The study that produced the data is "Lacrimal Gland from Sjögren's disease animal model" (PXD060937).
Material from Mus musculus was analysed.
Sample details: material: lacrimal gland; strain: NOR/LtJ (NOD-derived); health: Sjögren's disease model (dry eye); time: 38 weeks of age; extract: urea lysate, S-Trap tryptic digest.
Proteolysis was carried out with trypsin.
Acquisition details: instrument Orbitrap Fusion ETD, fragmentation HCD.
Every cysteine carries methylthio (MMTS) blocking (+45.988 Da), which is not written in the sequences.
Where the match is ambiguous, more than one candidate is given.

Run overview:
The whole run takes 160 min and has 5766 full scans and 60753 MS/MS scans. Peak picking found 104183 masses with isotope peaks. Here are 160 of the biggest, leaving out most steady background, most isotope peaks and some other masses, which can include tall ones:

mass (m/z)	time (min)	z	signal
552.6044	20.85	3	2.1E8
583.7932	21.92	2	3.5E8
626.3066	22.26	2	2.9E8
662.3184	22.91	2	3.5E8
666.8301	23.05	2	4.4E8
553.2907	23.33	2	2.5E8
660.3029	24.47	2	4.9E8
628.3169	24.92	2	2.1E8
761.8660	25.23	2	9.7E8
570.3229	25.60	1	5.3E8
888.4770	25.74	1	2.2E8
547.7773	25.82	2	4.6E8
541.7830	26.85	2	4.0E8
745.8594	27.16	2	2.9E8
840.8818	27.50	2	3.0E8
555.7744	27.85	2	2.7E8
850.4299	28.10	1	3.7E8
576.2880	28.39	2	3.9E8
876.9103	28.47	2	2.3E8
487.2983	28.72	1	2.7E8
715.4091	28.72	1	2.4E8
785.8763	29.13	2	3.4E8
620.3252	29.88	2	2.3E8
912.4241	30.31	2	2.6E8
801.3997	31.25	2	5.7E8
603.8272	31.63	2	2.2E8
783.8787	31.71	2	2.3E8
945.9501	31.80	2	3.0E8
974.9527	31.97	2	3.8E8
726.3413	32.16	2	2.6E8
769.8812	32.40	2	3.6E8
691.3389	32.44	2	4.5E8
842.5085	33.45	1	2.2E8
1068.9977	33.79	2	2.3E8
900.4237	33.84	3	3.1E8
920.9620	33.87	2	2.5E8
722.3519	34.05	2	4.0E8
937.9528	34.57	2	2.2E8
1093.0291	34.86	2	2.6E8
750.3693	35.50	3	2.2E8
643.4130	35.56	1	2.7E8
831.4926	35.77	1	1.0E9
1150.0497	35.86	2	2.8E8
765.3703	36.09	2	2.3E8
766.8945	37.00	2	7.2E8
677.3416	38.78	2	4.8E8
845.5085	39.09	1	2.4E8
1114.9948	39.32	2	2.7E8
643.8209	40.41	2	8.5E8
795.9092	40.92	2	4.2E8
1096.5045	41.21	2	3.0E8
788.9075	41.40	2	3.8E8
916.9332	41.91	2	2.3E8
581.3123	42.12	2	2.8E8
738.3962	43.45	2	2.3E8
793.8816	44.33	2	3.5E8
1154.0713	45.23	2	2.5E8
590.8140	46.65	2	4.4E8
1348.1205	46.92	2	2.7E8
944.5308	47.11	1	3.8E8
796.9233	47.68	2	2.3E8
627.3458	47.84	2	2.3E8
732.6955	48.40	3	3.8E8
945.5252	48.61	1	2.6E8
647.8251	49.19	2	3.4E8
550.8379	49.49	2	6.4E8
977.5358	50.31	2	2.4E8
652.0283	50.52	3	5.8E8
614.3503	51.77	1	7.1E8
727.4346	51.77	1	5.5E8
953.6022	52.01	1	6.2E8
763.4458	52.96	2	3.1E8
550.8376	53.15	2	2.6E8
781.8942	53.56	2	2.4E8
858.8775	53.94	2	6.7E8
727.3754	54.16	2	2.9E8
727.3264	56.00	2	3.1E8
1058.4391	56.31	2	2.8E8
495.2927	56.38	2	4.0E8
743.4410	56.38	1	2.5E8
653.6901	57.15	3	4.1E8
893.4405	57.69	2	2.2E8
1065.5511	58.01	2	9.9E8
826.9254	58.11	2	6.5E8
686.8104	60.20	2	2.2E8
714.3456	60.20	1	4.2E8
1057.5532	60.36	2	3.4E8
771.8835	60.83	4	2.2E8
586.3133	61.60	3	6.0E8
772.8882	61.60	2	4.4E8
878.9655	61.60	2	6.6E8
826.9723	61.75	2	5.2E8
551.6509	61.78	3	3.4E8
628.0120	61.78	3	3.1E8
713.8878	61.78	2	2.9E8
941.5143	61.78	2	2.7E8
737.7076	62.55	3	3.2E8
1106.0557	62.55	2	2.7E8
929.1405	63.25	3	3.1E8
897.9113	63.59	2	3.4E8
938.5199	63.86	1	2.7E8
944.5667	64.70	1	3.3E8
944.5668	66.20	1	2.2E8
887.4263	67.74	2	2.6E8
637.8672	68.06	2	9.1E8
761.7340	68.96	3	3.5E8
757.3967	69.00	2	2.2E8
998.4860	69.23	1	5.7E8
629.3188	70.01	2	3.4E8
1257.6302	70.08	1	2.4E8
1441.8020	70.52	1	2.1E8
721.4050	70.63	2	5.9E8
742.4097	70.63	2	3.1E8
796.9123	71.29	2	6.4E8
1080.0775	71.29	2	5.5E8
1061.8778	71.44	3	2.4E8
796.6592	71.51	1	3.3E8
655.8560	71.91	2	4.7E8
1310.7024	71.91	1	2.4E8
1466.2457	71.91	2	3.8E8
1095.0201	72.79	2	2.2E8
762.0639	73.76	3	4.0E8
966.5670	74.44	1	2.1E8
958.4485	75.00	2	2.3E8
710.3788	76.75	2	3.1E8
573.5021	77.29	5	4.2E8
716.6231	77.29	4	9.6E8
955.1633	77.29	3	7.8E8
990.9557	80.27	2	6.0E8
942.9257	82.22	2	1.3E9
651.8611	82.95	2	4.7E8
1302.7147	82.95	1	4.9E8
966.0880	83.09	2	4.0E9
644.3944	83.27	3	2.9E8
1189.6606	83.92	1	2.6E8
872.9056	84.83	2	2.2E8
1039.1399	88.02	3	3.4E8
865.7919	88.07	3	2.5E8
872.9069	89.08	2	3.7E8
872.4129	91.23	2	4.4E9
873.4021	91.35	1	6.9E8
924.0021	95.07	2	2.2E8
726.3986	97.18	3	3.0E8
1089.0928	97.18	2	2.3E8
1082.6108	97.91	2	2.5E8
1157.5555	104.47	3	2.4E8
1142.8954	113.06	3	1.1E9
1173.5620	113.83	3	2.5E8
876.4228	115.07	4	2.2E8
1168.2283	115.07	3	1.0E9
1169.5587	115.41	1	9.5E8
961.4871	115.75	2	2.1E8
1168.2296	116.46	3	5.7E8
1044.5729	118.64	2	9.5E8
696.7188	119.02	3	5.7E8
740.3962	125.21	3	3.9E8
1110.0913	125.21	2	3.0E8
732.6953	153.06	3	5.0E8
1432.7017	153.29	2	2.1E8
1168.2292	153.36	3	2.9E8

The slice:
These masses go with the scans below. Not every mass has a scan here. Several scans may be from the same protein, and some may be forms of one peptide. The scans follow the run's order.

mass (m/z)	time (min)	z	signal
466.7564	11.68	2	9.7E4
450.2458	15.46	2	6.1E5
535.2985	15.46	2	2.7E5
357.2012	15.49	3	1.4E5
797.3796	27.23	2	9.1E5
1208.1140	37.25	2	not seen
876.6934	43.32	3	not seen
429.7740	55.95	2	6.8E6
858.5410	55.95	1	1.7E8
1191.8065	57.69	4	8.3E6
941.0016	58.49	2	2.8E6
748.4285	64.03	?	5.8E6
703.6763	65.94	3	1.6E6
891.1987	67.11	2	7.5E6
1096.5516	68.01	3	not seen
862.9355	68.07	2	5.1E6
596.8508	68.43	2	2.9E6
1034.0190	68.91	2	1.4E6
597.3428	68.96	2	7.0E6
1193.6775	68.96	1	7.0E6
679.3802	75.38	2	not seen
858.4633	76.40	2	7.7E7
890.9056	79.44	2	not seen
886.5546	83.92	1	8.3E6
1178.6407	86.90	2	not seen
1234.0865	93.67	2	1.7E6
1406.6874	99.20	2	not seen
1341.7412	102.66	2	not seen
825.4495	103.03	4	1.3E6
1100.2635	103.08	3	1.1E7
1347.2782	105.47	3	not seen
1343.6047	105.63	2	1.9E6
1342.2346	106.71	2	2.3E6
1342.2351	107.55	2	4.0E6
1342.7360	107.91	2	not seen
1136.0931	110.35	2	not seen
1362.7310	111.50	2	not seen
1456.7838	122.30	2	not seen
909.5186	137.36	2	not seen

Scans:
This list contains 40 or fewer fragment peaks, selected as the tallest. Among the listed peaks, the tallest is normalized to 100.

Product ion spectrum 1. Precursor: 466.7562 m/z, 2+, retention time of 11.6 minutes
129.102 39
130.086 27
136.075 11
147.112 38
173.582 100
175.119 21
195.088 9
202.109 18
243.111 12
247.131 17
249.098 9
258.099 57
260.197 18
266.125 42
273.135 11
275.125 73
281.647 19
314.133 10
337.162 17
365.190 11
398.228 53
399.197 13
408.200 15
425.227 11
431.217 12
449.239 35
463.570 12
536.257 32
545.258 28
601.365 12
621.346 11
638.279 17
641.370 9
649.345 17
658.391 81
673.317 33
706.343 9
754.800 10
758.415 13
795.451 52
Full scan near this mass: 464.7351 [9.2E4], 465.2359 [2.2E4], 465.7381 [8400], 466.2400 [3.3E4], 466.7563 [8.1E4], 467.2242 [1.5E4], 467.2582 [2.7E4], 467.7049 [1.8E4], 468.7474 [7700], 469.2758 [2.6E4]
Peak identities: 129.10 [y1-H2O] | 130.09 [y1-NH3] | 147.11 [y1] | 195.09 [int HG] | 243.11 [int NQ] | 247.13 [a2] | 260.20 [y2] | 273.14 [b5²⁺] | 275.13 [b2] | 314.13 [b3-H2O] | 337.16 [b6²⁺] | 398.23 [y7²⁺] | 399.20 [int GVNQ] | 408.20 [int HGVN] | 431.22 [b4] | 545.26 [b5] | 601.37 [y5] | 641.37 [y6-NH3] | 658.39 [y6] | 673.32 [b6] | 795.45 [y7]
Best match: HHGVNQLK (confidence 0.99)

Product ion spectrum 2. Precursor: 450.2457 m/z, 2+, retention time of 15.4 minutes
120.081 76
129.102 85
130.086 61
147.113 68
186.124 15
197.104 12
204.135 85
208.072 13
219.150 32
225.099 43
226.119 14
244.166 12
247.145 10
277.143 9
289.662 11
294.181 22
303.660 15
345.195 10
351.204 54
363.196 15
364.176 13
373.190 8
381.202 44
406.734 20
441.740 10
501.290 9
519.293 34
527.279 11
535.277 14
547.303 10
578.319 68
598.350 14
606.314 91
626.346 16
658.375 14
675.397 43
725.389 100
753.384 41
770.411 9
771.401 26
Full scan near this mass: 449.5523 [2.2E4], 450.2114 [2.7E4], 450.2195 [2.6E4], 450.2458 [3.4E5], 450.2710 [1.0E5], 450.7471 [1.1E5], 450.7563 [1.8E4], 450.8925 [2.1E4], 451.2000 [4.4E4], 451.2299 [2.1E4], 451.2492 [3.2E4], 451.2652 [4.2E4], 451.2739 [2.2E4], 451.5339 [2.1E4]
Peak identities: 120.08 [immonium F] | 129.10 [y1-H2O] | 130.09 [y1-NH3] | 147.11 [y1] | 197.10 [a2] | 225.10 [b2] | 226.12 [int PGA] | 294.18 [y2] | 303.66 [b6²⁺] | 364.18 [b3-NH3] | 373.19 [int PGAF] | 381.20 [b3] | 406.73 [y7²⁺] | 441.74 [precursor-NH3²⁺] | 519.29 [y5] | 535.28 [b5] | 578.32 [a6] | 606.31 [b6] | 658.38 [y6-NH3] | 675.40 [y6] | 725.39 [a7] | 753.38 [b7]
Best match: SHRPGAFK (confidence 0.99)

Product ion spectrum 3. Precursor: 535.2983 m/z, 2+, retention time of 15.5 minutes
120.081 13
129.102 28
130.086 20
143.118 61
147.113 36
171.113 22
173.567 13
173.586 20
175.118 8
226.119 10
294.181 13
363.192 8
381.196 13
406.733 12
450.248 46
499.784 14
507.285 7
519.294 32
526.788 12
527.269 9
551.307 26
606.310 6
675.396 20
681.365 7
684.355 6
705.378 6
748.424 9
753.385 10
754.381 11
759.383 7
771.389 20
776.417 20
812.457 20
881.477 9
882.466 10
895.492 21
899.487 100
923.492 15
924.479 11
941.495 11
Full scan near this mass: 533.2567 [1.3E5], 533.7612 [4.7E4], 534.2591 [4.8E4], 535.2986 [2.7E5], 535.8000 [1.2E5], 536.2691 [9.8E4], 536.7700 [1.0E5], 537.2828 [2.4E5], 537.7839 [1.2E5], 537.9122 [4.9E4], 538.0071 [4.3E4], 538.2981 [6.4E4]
Relative to scan 2, this peptide measures about 170.11 Da heavier. The two peak together, so the shorter may have broken off the longer in the ion source. Shared peaks include scan 2's y1, y2, y5, y6 and y7²⁺. Shifted by that mass: that scan's b3 to 551.31 (b5 here), b5 to 705.38 (b7 here), b6 to 776.42 (b8 here), b7 to 923.49 (b9 here).
Peak identities: 120.08 [immonium F] | 129.10 [y1-H2O] | 130.09 [y1-NH3] | 143.12 [a2] | 147.11 [y1] | 171.11 [b2] | 226.12 [int PGA] | 294.18 [y2] | 406.73 [y7²⁺] | 450.25 [y8²⁺] | 499.78 [y9²⁺] | 519.29 [y5] | 526.79 [precursor-NH3²⁺] | 551.31 [b5] | 675.40 [y6] | 705.38 [b7] | 748.42 [a8] | 759.38 [b8-NH3] | 776.42 [b8] | 812.46 [y7] | 881.48 [y8-H2O] | 882.47 [y8-NH3] | 895.49 [a9] | 899.49 [y8] | 923.49 [b9]
Best match: AVSHRPGAFK (confidence 0.99)

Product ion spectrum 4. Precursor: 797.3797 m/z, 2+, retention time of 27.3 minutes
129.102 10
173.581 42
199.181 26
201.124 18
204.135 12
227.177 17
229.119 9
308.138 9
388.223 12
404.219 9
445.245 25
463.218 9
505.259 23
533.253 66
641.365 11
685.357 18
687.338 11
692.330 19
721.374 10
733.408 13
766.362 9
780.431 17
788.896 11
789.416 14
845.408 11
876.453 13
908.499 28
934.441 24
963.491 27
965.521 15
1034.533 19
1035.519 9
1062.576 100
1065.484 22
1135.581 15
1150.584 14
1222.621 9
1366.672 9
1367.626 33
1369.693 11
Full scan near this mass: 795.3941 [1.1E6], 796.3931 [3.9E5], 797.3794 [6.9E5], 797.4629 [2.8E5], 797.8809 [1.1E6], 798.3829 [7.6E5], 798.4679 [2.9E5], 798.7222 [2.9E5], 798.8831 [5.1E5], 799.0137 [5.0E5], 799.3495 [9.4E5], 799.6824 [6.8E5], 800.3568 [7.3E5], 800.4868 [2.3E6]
Peak identities: 129.10 [y1-H2O] | 199.18 [a2] | 227.18 [b2] | 463.22 [y4] | 692.33 [y6] | 934.44 [y8]
Best match: ILSSQMNQTQNSDK (confidence 0.90)

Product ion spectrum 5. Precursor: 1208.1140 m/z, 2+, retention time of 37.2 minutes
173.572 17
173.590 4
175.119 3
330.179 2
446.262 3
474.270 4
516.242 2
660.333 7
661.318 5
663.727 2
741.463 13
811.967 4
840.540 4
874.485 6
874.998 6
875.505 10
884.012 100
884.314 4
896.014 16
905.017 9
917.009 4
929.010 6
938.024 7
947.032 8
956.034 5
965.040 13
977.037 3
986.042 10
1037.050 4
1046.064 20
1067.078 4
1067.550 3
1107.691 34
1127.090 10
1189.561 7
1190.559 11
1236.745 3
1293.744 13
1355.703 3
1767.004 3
Peak identities: -
Best match: unidentified

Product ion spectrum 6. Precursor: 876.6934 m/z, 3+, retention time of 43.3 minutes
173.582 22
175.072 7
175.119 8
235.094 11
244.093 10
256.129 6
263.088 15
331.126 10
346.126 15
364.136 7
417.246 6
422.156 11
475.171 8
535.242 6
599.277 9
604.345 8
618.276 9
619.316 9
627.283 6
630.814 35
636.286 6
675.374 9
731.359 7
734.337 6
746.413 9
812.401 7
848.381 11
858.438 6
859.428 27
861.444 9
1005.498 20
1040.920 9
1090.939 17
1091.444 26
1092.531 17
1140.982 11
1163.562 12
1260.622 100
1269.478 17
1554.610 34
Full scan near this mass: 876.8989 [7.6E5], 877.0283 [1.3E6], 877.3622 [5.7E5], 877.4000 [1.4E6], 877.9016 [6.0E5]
Peak identities: 175.07 [b2] | 175.12 [y1] | 244.09 [b3-H2O] | 331.13 [b4-H2O] | 417.25 [y3] | 619.32 [y5] | 734.34 [y6] | 1090.94 [y20²⁺] | 1091.44 [y20²⁺ M+1] | 1269.48 [y11] | 1554.61 [y14]
Best match: SSSSVTTSEAHPSTPCSSDDSDLER (confidence 0.90)

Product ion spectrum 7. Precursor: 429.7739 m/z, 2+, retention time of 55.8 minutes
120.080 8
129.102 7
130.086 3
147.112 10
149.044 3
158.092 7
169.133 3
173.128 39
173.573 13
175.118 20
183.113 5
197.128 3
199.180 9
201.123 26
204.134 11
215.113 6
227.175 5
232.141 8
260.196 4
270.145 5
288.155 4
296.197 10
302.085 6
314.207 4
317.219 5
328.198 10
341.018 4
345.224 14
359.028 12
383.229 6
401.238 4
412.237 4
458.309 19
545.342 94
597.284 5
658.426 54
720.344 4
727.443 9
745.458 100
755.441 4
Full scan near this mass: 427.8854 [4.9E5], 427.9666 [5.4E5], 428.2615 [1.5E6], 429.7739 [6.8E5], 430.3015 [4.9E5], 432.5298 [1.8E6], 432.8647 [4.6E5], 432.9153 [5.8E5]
Peak identities: 158.09 [y1-NH3] | 173.13 [a2] | 175.12 [y1] | 183.11 [b2-H2O] | 199.18 [int LL-CO] | 201.12 [b2] | 215.11 [y2-NH3] | 227.18 [int LL] | 232.14 [y2] | 270.15 [int SIS-H2O] | 288.16 [int SIS] | 296.20 [b3-H2O] | 314.21 [b3] | 328.20 [y3-NH3] | 345.22 [y3] | 383.23 [b4-H2O] | 401.24 [b4] | 458.31 [y4] | 545.34 [y5] | 658.43 [y6] | 727.44 [y7-H2O] | 745.46 [y7]
Best match: ISISLLGR (confidence 0.99)

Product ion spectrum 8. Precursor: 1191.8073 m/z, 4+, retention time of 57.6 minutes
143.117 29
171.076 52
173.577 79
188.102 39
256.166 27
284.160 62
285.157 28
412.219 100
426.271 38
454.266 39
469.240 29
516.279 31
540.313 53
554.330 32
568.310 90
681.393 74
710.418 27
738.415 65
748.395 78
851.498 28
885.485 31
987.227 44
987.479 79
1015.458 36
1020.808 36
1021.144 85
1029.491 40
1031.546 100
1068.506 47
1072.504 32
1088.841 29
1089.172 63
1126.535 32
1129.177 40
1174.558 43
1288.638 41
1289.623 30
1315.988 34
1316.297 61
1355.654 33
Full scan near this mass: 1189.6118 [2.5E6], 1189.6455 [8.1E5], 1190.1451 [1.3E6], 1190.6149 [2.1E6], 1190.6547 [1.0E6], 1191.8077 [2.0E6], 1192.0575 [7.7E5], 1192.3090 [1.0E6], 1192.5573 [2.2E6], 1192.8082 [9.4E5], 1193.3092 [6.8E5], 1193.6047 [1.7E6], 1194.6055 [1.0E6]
Peak identities: -
Best match: not identified

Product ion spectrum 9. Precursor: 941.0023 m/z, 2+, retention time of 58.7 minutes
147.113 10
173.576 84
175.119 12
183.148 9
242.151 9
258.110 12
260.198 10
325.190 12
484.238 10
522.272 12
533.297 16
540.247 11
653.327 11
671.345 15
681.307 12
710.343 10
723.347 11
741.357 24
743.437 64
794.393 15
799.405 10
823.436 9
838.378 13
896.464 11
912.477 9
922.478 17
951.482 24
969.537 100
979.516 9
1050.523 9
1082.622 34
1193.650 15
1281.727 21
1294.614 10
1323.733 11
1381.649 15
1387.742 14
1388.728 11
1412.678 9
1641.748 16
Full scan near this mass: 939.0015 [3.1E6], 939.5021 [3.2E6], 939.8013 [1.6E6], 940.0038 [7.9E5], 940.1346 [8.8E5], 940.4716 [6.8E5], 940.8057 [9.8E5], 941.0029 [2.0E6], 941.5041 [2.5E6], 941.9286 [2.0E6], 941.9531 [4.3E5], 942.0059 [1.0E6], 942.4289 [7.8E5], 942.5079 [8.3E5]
Peak identities: 147.11 [y1] | 242.15 [int QL] | 258.11 [int QE] | 260.20 [y2] | 325.19 [b3-H2O] | 533.30 [y5] | 653.33 [b6-H2O] | 671.35 [b6] | 743.44 [y7] | 799.41 [b7] | 912.48 [b8] | 969.54 [y9] | 1082.62 [y10] | 1193.65 [y11-NH3] | 1281.73 [y12] | 1387.74 [b13-H2O] | 1388.73 [b13-NH3]
Best match: LTQEQAQLPEPLGTDIK (confidence 0.99)

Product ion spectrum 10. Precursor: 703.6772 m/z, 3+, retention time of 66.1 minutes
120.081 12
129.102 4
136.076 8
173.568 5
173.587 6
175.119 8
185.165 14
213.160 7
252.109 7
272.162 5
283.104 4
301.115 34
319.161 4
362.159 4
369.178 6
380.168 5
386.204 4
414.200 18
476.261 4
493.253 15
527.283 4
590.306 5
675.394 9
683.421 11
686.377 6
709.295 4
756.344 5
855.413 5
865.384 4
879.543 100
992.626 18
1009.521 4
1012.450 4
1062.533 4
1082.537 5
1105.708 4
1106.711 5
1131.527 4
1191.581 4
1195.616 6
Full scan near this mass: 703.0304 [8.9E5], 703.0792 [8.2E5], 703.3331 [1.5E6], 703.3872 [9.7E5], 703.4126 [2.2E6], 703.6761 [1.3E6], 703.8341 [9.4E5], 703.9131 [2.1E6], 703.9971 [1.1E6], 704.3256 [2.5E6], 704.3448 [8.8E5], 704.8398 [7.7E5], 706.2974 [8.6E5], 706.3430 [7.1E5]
Peak identities: 129.10 [y1-H2O] | 136.08 [immonium Y] | 493.25 [b4] | 1062.53 [y10]
Best match: QQVHDYIYLGTGMNVWGK (confidence 0.60); KYIAAQGPPDETVDDFWR as its M+1 isotope (confidence 0.10)
More than one sequence is compatible with the scan.
Likely interfering peptide: DGQILPVPNVVVR/2 at m/z 703.41, with 175.12 [y1] | 301.12 [b3] | 414.20 [b4] | 527.28 [b5] | 683.42 [y6] | 879.54 [y8] | 992.63 [y9] | 1105.71 [y10]

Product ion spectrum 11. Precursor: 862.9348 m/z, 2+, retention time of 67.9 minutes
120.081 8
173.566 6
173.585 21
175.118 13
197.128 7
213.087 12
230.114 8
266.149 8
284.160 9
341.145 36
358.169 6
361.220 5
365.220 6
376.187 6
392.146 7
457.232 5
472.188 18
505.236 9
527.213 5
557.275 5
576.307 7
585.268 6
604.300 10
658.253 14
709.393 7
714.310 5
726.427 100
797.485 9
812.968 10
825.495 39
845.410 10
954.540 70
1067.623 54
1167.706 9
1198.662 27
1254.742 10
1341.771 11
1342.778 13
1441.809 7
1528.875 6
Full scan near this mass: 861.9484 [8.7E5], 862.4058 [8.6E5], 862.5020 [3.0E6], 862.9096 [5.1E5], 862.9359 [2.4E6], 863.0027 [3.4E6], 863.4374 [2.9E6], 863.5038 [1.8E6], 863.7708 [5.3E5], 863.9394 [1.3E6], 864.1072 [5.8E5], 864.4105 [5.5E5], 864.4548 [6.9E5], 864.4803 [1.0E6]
Peak identities: 175.12 [y1] | 213.09 [int DP] | 341.15 [int PDQ] | 472.19 [int PDQM] | 527.21 [b5] | 585.27 [int PDQMI] | 658.25 [b6] | 709.39 [y6-NH3] | 714.31 [int PDQMIE] | 726.43 [y6] | 825.50 [y7] | 954.54 [y8] | 1067.62 [y9] | 1198.66 [y10]
Best match: ADPDQMIEVPNNIIR (confidence 0.90)
Likely interfering peptide: VPSVSSSALVSSLHLLK/2 at m/z 862.50, with 197.13 [b2] | 284.16 [b3] | 797.49 [y7] | 1167.71 [y11] | 1254.74 [y12] | 1341.77 [y13]

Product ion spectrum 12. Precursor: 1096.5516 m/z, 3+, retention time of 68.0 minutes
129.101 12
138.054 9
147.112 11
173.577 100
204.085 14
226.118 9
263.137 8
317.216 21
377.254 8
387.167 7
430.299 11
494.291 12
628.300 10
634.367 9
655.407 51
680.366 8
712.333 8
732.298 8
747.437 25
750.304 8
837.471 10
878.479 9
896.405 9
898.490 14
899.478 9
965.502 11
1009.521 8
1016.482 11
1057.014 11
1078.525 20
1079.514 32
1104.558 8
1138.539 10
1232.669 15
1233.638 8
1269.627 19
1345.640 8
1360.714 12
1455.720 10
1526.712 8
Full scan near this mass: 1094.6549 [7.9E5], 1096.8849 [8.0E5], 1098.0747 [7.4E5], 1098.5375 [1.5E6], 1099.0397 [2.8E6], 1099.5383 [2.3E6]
Peak identities: -
Best match: no reliable match

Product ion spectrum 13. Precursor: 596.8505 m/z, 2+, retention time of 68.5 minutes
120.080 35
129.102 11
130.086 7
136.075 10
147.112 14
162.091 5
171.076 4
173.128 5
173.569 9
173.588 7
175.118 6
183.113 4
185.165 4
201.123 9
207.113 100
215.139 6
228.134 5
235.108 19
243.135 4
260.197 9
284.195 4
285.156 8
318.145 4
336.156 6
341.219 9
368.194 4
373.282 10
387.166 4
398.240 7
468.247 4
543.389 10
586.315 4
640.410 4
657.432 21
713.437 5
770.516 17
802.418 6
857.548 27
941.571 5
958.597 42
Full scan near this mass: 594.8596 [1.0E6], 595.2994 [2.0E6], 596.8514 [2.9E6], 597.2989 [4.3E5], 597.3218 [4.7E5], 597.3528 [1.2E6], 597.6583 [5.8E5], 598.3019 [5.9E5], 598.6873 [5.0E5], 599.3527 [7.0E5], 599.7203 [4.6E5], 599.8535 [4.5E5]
Peak identities: 120.08 [immonium F] | 129.10 [y1-H2O] | 130.09 [y1-NH3] | 147.11 [y1] | 173.13 [int SL-CO] | 183.11 [int SL-H2O] | 201.12 [int SL] | 207.11 [a2] | 228.13 [int LN] | 235.11 [b2] | 260.20 [y2] | 284.20 [int GLL] | 285.16 [int LNG] | 318.15 [b3-H2O] | 336.16 [b3] | 373.28 [y3] | 398.24 [int LNGL] | 543.39 [y5] | 640.41 [y6-NH3] | 657.43 [y6] | 770.52 [y7] | 802.42 [b8-H2O] | 857.55 [y8] | 941.57 [y9-NH3] | 958.60 [y9]
Best match: SFTSLNGLLLK (confidence 0.99)

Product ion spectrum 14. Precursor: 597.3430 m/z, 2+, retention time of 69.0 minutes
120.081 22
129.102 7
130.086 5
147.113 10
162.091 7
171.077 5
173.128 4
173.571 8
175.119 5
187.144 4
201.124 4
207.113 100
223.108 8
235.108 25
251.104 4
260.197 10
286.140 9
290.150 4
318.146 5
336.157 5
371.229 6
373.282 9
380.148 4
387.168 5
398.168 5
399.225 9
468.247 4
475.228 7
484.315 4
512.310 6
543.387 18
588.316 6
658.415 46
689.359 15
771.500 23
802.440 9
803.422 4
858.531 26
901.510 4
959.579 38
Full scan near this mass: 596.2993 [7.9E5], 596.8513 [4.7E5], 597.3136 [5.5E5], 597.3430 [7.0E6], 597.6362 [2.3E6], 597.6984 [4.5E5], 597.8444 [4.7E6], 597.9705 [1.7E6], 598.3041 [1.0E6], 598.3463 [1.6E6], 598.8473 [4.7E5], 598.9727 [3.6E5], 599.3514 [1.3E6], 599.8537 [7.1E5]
Compared with scan 13, this peptide measures about 0.98 Da heavier. The peaks in common include scan 13's b2, b3, y1, y2, y3 and y5. Shifted by that mass: scan 13's y6 to 658.42, y7 to 771.50, y8 to 858.53, y9 to 959.58.
Peak identities: 120.08 [immonium F] | 129.10 [y1-H2O] | 130.09 [y1-NH3] | 147.11 [y1] | 173.13 [int SL-CO] | 201.12 [int SL] | 207.11 [a2] | 235.11 [b2] | 260.20 [y2] | 286.14 [int LN[Deamidated]G] | 318.15 [b3-H2O] | 336.16 [b3] | 373.28 [y3] | 399.23 [int LN[Deamidated]GL] | 543.39 [y5] | 658.42 [y6] | 771.50 [y7] | 858.53 [y8] | 959.58 [y9]
Best match: SFTSLN[Deamidated]GLLLK (confidence 0.99)

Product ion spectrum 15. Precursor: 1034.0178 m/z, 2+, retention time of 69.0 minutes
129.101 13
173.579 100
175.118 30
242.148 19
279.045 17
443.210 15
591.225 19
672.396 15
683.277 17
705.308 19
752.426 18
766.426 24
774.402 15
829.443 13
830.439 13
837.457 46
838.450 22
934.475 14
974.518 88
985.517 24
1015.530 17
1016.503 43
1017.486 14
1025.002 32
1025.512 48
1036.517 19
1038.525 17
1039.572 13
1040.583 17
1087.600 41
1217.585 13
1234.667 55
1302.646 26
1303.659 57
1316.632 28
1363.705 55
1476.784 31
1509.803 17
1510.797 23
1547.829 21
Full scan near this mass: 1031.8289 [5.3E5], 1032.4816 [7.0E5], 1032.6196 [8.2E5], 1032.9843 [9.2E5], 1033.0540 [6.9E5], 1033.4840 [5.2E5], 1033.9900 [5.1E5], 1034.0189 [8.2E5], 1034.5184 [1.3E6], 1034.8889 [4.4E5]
Peak identities: 175.12 [y1] | 242.15 [int LQ] | 279.05 [b2] | 591.23 [b5] | 766.43 [y6] | 829.44 [y14-H2O²⁺] | 837.46 [y7] | 838.45 [y14²⁺] | 974.52 [y8] | 1025.00 [precursor-H2O²⁺] | 1025.51 [precursor-H2O²⁺ M+1] | 1087.60 [y9] | 1234.67 [y10] | 1363.71 [y11] | 1476.78 [y12] | 1547.83 [y13]
Best match: ECLQALEFLHANQVIHR (confidence 0.99)

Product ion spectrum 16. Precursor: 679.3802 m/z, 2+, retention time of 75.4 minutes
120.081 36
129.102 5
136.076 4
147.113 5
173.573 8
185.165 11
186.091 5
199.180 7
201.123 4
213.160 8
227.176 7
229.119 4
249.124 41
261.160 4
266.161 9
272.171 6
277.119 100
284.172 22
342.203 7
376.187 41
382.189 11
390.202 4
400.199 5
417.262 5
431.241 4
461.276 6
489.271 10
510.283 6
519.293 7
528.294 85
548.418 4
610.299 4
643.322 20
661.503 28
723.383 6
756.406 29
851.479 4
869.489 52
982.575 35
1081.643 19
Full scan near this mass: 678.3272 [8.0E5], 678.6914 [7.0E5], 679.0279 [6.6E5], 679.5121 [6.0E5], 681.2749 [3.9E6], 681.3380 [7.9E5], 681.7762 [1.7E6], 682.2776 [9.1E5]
Peak identities: 120.08 [immonium F] | 129.10 [y1-H2O] | 147.11 [y1] | 185.17 [int VI-CO] | 199.18 [int IL-CO] | 201.12 [int EV-CO] | 213.16 [int VI] | 227.18 [int IL] | 229.12 [int EV] | 249.12 [a2] | 266.16 [y2-H2O] | 277.12 [b2] | 284.17 [y2] | 342.20 [int EVI] | 376.19 [b3] | 382.19 [int PFH] | 431.24 [y3] | 461.28 [a4] | 489.27 [b4] | 510.28 [y4-H2O] | 528.29 [y4] | 643.32 [y5] | 756.41 [y6] | 851.48 [y7-H2O] | 869.49 [y7] | 982.58 [y8] | 1081.64 [y9]
Best match: FEVILIDPFHK (confidence 0.99)

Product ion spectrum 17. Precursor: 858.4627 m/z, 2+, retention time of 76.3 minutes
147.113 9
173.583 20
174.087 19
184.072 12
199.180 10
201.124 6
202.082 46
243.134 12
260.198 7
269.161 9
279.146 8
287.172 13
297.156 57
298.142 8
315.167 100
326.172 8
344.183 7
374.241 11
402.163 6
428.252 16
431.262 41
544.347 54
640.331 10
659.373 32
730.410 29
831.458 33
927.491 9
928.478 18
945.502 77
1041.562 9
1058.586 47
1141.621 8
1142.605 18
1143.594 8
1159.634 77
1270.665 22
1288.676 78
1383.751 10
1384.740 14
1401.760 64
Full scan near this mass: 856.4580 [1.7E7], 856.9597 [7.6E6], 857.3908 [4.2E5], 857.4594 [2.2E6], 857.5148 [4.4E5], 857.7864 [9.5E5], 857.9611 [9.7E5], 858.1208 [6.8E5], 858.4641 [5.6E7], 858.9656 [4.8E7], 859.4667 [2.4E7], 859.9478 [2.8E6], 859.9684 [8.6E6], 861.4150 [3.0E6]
Peak identities: 147.11 [y1] | 174.09 [a2] | 184.07 [b2-H2O] | 201.12 [int SI] | 202.08 [b2] | 243.13 [int LE] | 260.20 [y2] | 287.17 [a3] | 297.16 [b3-H2O] | 298.14 [b3-NH3] | 315.17 [b3] | 326.17 [int LET-H2O] | 344.18 [int LET] | 374.24 [y3] | 402.16 [int NTAD] | 428.25 [b4] | 431.26 [y4] | 544.35 [y5] | 640.33 [b6-H2O] | 659.37 [y6] | 730.41 [y7] | 831.46 [y8] | 927.49 [y9-H2O] | 928.48 [y9-NH3] | 945.50 [y9] | 1041.56 [y10-NH3] | 1058.59 [y10] | 1141.62 [y11-H2O] | 1142.61 [y11-NH3] | 1159.63 [y11] | 1270.67 [y12-H2O] | 1288.68 [y12] | 1383.75 [y13-H2O] | 1384.74 [y13-NH3] | 1401.76 [y13]
Best match: NSILETLNTADLGNLK (confidence 0.99)

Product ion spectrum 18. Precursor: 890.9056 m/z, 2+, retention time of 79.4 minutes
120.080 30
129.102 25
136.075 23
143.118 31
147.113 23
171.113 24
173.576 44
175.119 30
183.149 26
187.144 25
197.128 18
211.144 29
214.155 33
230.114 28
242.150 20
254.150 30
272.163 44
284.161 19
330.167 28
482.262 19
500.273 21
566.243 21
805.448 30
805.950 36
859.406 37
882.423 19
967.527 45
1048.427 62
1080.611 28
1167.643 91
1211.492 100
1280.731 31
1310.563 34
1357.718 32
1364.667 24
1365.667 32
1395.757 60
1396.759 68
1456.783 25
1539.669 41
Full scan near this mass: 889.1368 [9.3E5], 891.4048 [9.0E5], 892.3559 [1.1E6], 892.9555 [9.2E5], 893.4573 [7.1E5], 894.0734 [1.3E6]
Peak identities: 120.08 [immonium F] | 136.08 [immonium Y] | 175.12 [y1] | 214.16 [a2] | 242.15 [b2] | 566.24 [y4] | 1048.43 [y8] | 1211.49 [y9] | 1310.56 [y10] | 1539.67 [y12]
Best match: QITQVYGFYDECLR (confidence 0.90)

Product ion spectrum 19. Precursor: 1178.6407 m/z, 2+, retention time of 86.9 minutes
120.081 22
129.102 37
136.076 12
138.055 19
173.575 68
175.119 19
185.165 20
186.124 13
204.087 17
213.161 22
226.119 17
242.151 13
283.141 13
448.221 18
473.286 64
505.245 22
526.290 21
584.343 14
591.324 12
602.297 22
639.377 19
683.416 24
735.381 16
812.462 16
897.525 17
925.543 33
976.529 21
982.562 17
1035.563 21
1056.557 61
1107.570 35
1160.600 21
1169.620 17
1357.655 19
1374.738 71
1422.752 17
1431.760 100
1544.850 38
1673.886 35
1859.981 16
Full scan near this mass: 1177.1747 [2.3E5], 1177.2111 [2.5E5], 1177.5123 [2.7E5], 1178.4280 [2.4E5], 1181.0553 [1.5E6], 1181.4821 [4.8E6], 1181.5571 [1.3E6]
Peak identities: 120.08 [immonium F] | 175.12 [y1] | 186.12 [int GK] | 242.15 [int IQ] | 473.29 [y4] | 526.29 [int PLSVE] | 584.34 [b6] | 639.38 [int PLSVEL] | 683.42 [b7] | 735.38 [y6] | 812.46 [b8] | 925.54 [b9] | 976.53 [y9] | 982.56 [b10] | 1035.56 [y20²⁺] | 1107.57 [y10] | 1374.74 [y13] | 1431.76 [y14] | 1544.85 [y15] | 1673.89 [y16] | 1859.98 [y18]
Best match: TGKPLSVELGPGIMGAIFDGIQR (confidence 0.99)

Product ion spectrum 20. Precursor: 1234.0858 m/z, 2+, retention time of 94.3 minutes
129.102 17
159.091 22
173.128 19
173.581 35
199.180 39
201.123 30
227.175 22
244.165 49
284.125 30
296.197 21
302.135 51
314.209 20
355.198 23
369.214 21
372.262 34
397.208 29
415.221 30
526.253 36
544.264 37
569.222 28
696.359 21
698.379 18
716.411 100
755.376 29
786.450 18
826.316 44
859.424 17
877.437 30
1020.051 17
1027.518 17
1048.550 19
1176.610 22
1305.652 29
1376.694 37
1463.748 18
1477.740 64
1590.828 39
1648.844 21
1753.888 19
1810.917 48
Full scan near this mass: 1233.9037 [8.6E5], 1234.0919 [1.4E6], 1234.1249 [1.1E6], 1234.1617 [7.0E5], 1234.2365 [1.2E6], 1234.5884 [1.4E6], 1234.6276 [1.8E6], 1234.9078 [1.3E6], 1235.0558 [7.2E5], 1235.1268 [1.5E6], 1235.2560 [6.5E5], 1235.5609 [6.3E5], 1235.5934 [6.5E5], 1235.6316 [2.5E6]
Peak identities: 173.13 [a2] | 201.12 [b2] | 716.41 [y6] | 1648.84 [y14]
Best match: LSCQPMLSVDDFQLQPPVTFR (confidence 0.60); ELEDATETADAM[Oxidation]NREVSSLKNK (confidence 0.05)
More than one sequence is compatible with the scan.
Likely interfering peptide: ETAIELGYLTAEQFDEWVKPK/2 at m/z 1234.13, with 244.17 [y2] | 302.14 [b3] | 372.26 [y3] | 415.22 [b4] | 544.26 [b5] | 786.45 [y6] | 1048.55 [y8] | 1176.61 [y9] | 1305.65 [y10] | 1477.74 [y12] | 1753.89 [y14]

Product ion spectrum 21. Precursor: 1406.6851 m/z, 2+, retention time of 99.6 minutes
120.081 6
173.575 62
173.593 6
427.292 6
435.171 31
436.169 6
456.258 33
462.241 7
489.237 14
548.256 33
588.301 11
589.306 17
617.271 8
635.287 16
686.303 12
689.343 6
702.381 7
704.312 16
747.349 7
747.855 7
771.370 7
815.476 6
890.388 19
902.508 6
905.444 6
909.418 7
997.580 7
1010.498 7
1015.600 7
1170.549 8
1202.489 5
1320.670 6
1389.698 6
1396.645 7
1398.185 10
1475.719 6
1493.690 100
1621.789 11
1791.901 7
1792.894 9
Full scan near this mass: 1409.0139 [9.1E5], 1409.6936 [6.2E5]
Peak identities: 120.08 [immonium F] | 435.17 [b4] | 456.26 [y4] | 548.26 [b5] | 617.27 [b6-H2O] | 635.29 [b6] | 704.31 [b7-H2O] | 747.35 [y15²⁺] | 747.86 [y15²⁺ M+1] | 771.37 [y7] | 890.39 [b8-H2O] | 1170.55 [y12] | 1396.65 [y14] | 1398.19 [precursor-NH3²⁺] | 1493.69 [y15] | 1621.79 [y16] | 1791.90 [y18] | 1792.89 [y18 M+1]
Best match: [Acetyl]-MFGGLSSWLGLKPPEGAAAEGEEPPSR (confidence 0.90)

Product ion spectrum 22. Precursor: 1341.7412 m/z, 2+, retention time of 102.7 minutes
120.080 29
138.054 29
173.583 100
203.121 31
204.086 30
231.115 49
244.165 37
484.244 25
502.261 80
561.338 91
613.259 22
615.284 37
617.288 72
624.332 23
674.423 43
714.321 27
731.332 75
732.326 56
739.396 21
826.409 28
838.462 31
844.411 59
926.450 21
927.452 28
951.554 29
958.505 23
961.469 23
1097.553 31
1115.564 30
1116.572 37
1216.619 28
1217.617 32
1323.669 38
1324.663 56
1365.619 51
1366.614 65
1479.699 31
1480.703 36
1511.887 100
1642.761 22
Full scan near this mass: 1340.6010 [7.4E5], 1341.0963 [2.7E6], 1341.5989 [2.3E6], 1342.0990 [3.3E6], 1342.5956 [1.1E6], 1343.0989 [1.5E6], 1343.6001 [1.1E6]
Peak identities: 120.08 [immonium F] | 561.34 [y5] | 613.26 [b7-NH3] | 674.42 [y6] | 1511.89 [y15]
Best match: LSSNGNGIDLTVPLAGEASLVLPFIGK (confidence 0.60)

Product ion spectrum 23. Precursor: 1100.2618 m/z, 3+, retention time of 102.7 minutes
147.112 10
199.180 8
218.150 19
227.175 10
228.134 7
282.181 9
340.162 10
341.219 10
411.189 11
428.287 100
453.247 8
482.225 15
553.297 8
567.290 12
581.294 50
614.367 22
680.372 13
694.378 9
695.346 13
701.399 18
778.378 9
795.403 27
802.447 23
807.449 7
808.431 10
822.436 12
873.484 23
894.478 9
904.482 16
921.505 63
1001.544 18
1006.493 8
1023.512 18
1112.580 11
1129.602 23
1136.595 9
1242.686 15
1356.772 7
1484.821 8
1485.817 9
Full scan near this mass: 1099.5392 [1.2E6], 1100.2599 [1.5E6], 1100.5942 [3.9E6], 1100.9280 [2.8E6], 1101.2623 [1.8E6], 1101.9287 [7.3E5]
Peak identities: 147.11 [y1] | 199.18 [a2] | 218.15 [y2] | 227.18 [b2] | 228.13 [int LN] | 282.18 [int PLA] | 340.16 [int PQN] | 341.22 [b3] | 411.19 [int PPSE] | 428.29 [y4] | 453.25 [int PQNL] | 482.23 [int PPSEA] | 567.29 [int PQNLN] | 581.29 [int PPSEAV] | 614.37 [y5] | 680.37 [int PQNLNL] | 701.40 [y6] | 802.45 [y7] | 822.44 [b8] | 873.48 [y8] | 904.48 [b9-NH3] | 921.51 [b9] | 1001.54 [y9] | 1112.58 [y10-NH3] | 1129.60 [y10] | 1242.69 [y11] | 1484.82 [y13] | 1485.82 [y13 M+1]
Best match: ILNPPSEAVPQNLNLDVELLQQATSWPLAK (confidence 0.99)

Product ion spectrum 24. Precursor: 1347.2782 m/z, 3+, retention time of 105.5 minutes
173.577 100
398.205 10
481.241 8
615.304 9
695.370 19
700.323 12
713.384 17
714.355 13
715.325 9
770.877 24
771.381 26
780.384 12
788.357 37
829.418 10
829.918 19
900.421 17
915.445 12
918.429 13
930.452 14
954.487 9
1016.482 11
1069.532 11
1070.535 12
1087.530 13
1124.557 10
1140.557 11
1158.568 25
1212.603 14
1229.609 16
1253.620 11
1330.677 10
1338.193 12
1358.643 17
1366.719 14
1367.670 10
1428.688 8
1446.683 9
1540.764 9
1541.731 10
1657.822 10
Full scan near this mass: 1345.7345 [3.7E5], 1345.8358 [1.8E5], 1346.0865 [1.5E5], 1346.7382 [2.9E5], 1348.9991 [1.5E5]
Peak identities: -
Best match: no reliable match

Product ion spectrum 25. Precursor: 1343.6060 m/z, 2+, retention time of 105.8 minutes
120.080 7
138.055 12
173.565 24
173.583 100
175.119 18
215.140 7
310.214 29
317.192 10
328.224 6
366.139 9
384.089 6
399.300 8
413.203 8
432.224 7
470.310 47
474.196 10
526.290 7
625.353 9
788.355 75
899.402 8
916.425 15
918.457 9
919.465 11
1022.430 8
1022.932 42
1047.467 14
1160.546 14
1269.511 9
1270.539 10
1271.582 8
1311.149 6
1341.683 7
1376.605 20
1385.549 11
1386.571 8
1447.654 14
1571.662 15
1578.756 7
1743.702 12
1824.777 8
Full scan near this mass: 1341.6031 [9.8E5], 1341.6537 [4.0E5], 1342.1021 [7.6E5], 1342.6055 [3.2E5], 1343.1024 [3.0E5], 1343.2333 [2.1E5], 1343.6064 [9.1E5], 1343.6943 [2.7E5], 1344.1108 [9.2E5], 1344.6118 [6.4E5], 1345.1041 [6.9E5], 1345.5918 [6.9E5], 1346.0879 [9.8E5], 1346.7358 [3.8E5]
Peak identities: 120.08 [immonium F] | 175.12 [y1] | 215.14 [b2] | 310.21 [b3-H2O] | 328.22 [b3] | 413.20 [int VDTP] | 470.31 [y4] | 474.20 [int PGFGD] | 625.35 [b6-H2O] | 918.46 [y7] | 1022.43 [y18²⁺] | 1269.51 [y10]
Best match: LTLVDTPGFGDSVDCSDCWLPVVR (confidence 0.90)

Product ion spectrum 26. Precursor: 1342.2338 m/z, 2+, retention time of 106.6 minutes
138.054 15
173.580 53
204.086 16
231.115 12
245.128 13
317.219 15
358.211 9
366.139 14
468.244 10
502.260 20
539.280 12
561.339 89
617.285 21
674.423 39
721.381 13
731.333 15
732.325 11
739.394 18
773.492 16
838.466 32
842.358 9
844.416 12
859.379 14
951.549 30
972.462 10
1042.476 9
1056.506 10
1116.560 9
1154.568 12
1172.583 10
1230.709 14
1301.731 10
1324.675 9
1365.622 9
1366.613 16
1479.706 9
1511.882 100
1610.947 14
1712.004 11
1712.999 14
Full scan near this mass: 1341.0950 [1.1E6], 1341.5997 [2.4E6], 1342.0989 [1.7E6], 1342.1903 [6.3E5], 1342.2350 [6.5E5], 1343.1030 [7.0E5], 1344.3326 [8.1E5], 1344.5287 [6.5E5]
Peak identities: 245.13 [int PF] | 317.22 [y3] | 358.21 [int LPF] | 468.24 [int PLAGE] | 539.28 [int PLAGEA] | 561.34 [y5] | 674.42 [y6] | 773.49 [y7] | 842.36 [b9-NH3] | 859.38 [b9] | 972.46 [b10] | 1154.57 [b12-H2O] | 1172.58 [b12] | 1230.71 [y12] | 1511.88 [y15] | 1610.95 [y16] | 1712.00 [y17] | 1713.00 [y17 M+1]
Best match: LSSNGN[Deamidated]GIDLTVPLAGEASLVLPFIGK (confidence 0.45); LSSN[Deamidated]GNGIDLTVPLAGEASLVLPFIGK (confidence 0.40)
Same sequence; the site is what is uncertain.

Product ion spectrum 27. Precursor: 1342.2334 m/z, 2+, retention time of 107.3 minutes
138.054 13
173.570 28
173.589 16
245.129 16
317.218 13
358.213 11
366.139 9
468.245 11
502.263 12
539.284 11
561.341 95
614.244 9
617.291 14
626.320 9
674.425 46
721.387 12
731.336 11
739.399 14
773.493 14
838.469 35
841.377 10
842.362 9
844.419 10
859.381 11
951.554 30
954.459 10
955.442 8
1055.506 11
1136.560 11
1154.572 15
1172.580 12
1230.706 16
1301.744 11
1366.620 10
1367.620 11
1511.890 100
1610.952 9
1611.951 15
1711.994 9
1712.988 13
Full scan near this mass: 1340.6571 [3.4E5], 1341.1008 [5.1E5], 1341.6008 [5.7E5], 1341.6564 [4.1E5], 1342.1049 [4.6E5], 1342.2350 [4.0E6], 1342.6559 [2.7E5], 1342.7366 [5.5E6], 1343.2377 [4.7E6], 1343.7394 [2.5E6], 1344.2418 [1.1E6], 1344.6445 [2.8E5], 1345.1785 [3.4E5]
Peak identities: 245.13 [int PF] | 317.22 [y3] | 358.21 [int LPF] | 468.25 [int PLAGE] | 539.28 [int PLAGEA] | 561.34 [y5] | 614.24 [b7-NH3] | 674.43 [y6] | 773.49 [y7] | 841.38 [b9-H2O] | 842.36 [b9-NH3] | 859.38 [b9] | 954.46 [b10-H2O] | 955.44 [b10-NH3] | 1055.51 [b11-H2O] | 1154.57 [b12-H2O] | 1172.58 [b12] | 1230.71 [y12] | 1301.74 [y13] | 1511.89 [y15] | 1610.95 [y16] | 1611.95 [y16 M+1] | 1711.99 [y17] | 1712.99 [y17 M+1]
Best match: LSSN[Deamidated]GNGIDLTVPLAGEASLVLPFIGK (confidence 0.55); LSSNGN[Deamidated]GIDLTVPLAGEASLVLPFIGK (confidence 0.25)
Same sequence; the site is what is uncertain.

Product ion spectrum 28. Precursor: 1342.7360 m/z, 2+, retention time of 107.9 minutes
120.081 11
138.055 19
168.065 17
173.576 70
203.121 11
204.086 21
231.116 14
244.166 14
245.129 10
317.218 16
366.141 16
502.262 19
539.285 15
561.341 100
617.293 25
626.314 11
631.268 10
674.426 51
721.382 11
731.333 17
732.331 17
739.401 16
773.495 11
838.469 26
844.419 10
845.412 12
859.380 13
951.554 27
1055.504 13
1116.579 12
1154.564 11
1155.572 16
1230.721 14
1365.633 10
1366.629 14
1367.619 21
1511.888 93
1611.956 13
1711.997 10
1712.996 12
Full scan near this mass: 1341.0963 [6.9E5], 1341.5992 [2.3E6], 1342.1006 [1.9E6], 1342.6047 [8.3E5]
Peak identities: 120.08 [immonium F] | 245.13 [int PF] | 317.22 [y3] | 539.29 [int PLAGEA] | 561.34 [y5] | 631.27 [b7] | 674.43 [y6] | 773.50 [y7] | 859.38 [b9] | 1055.50 [b11-H2O] | 1154.56 [b12-H2O] | 1155.57 [b12-NH3] | 1230.72 [y12] | 1511.89 [y15] | 1712.00 [y17] | 1713.00 [y17 M+1]
Best match: LSSN[Deamidated]GNGIDLTVPLAGEASLVLPFIGK as its M+1 isotope (confidence 0.45); LSSNGN[Deamidated]GIDLTVPLAGEASLVLPFIGK as its M+1 isotope (confidence 0.45)

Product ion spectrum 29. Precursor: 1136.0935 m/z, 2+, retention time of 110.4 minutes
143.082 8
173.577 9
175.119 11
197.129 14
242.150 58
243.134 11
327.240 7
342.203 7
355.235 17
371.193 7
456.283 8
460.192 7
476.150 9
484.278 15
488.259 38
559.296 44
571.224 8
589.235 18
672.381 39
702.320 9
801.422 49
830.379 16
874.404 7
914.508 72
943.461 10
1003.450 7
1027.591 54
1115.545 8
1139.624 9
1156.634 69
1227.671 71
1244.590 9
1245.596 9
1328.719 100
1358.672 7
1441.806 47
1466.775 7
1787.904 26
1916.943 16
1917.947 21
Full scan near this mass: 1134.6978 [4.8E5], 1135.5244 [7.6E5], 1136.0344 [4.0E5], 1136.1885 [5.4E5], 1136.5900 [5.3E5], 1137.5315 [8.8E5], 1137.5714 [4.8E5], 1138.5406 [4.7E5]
Peak identities: 1466.78 [y13]
Best match: ALQTDYITYIDDLLTSINAK (confidence 0.55); DLCKPNSLVVEIPPFRNQR (confidence 0.10)
More than one sequence is compatible with the scan.

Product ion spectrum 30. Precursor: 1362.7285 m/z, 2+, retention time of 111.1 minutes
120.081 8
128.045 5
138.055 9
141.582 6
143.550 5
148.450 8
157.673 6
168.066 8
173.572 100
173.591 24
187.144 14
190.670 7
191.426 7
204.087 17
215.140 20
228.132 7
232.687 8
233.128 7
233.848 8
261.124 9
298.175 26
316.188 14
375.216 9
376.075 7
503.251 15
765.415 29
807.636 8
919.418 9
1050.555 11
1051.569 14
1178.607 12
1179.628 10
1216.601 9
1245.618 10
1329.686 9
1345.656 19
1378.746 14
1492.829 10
Peak identities: 187.14 [a2] | 215.14 [b2] | 298.18 [b3-H2O] | 316.19 [b3] | 375.22 [y3] | 503.25 [int PYLE] | 765.42 [y6] | 1050.56 [y8] | 1178.61 [y9] | 1216.60 [b11-NH3] | 1329.69 [b12-NH3] | 1378.75 [y11]
Best match: TITLPYLESQSLSIQWVYNILDK (confidence 0.90)

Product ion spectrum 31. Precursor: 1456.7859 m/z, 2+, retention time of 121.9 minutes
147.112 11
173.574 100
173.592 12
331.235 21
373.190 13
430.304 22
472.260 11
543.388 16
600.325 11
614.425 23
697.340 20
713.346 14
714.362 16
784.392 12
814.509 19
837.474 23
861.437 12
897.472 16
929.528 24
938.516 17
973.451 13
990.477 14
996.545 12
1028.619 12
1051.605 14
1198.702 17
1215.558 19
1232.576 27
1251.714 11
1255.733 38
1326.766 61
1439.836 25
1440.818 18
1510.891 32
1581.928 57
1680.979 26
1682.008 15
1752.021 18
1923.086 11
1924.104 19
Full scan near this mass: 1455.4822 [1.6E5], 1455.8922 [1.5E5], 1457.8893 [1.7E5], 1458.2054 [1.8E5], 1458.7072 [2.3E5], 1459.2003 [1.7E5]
Peak identities: 147.11 [y1] | 331.24 [y3] | 373.19 [int MLQ] | 430.30 [y4] | 472.26 [b5] | 543.39 [y5] | 600.33 [b6] | 614.43 [y6] | 697.34 [b7-NH3] | 714.36 [b7] | 814.51 [y8] | 861.44 [b8] | 929.53 [y9] | 973.45 [b9-NH3] | 990.48 [b9] | 1198.70 [y12] | 1215.56 [b12-NH3] | 1232.58 [b12] | 1255.73 [y13] | 1326.77 [y14] | 1439.84 [y15] | 1510.89 [y16] | 1581.93 [y17] | 1680.98 [y18] | 1752.02 [y19] | 1923.09 [y21] | 1924.10 [y21 M+1]
Best match: VAGMLQNFEGNAVAAIAGGLVDAEALVALK (confidence 0.99)

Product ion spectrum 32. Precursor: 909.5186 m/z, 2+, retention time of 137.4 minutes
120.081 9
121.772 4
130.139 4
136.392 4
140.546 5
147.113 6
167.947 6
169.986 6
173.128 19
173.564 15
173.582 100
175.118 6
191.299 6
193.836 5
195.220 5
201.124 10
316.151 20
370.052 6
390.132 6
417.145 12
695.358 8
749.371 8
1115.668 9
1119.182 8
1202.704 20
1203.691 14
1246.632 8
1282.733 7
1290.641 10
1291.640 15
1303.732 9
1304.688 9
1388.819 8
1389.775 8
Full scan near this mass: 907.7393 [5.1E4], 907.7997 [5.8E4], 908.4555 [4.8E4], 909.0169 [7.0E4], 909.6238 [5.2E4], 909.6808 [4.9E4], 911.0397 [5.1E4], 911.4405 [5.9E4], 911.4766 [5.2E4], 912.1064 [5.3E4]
Peak identities: 147.11 [y1] | 173.13 [a2] | 201.12 [b2] | 316.15 [b3] | 1115.67 [y10] | 1202.70 [y11]
Best match: TVDISVSLDLINSLSIK as its M+1 isotope (confidence 0.90)

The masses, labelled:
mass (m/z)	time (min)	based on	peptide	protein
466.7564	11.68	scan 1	HHGVNQLK	Rpl15
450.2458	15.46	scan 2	SHRPGAFK	Mydgf
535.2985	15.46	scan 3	AVSHRPGAFK	Mydgf
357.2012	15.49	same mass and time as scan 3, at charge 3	AVSHRPGAFK	Mydgf
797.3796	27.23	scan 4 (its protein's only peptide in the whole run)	ILSSQMNQTQNSDK	Gbp7 (rests on one peptide)
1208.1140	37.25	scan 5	unassigned	-
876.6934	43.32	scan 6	SSSSVTTSEAHPSTPCSSDDSDLER	Vasp
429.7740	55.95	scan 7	ISISLLGR	Bpifa2
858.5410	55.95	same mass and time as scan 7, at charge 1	ISISLLGR	Bpifa2
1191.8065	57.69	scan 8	unassigned	-
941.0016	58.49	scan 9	LTQEQAQLPEPLGTDIK	Mndal
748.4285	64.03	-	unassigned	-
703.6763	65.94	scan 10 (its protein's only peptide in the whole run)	QQVHDYIYLGTGMNVWGK (uncertain)	Mtv-9 protein (Q61915), if the peptide is right (rests on one peptide)
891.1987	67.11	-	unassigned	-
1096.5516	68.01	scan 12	unassigned	-
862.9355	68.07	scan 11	ADPDQMIEVPNNIIR	Mndal
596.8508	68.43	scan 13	SFTSLNGLLLK	Bpifa2
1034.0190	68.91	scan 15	ECLQALEFLHANQVIHR	Pak2
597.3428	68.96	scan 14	SFTSLN[Deamidated]GLLLK	Bpifa2
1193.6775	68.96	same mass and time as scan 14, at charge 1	SFTSLN[Deamidated]GLLLK	Bpifa2
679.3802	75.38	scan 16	FEVILIDPFHK	Rpl15
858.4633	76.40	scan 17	NSILETLNTADLGNLK	Bpifa2
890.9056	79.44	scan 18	QITQVYGFYDECLR	Ppp2ca (or a close relative)
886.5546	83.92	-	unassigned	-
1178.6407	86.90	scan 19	TGKPLSVELGPGIMGAIFDGIQR	Atp6v1a
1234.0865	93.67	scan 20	LSCQPMLSVDDFQLQPPVTFR (uncertain)	Npm3, if the peptide is right
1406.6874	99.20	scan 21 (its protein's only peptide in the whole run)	[Acetyl]-MFGGLSSWLGLKPPEGAAAEGEEPPSR	Syap1 (rests on one peptide)
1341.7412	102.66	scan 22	LSSNGNGIDLTVPLAGEASLVLPFIGK (uncertain)	Bpifa2, if the peptide is right
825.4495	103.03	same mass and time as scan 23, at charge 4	ILNPPSEAVPQNLNLDVELLQQATSWPLAK	Bpifa2
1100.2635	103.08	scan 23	ILNPPSEAVPQNLNLDVELLQQATSWPLAK	Bpifa2
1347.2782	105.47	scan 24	unassigned	-
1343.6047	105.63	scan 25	LTLVDTPGFGDSVDCSDCWLPVVR	Septin1
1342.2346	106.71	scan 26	LSSNGN[Deamidated]GIDLTVPLAGEASLVLPFIGK (site uncertain)	Bpifa2
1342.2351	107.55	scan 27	LSSN[Deamidated]GNGIDLTVPLAGEASLVLPFIGK (site uncertain)	Bpifa2
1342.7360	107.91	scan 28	LSSN[Deamidated]GNGIDLTVPLAGEASLVLPFIGK as its M+1 isotope (uncertain)	Bpifa2
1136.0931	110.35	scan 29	ALQTDYITYIDDLLTSINAK (uncertain)	Fmo1, if the peptide is right
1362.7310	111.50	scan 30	TITLPYLESQSLSIQWVYNILDK	Dcps
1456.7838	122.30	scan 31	VAGMLQNFEGNAVAAIAGGLVDAEALVALK	Ndufs1
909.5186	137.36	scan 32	TVDISVSLDLINSLSIK as its M+1 isotope	Bpifa2

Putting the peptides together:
- Scans 1 and 16: 2 peptides of Large ribosomal subunit protein eL15 (Rpl15, Q9CZM2). These scans cover residues 86-93 and 130-140 of its 204 residues.
- Scans 2 and 3: 2 peptides of Myeloid-derived growth factor (Mydgf, Q9CPT4). These scans cover residues 140-149 of its 166 residues.
- Scans 7, 13, 14, 17, 23, 26, 27, 28 and 32: 6 peptides of BPI fold-containing family A member 2 (Bpifa2, P07743). These scans cover residues 34-90, 103-146 and 168-175 of its 235 residues. Scan 22 may belong here too.
- Scans 9 and 11: 2 peptides of Myeloid cell nuclear differentiation antigen-like protein (Mndal, D0QMC3). These scans cover residues 201-217 and 392-406 of its 538 residues.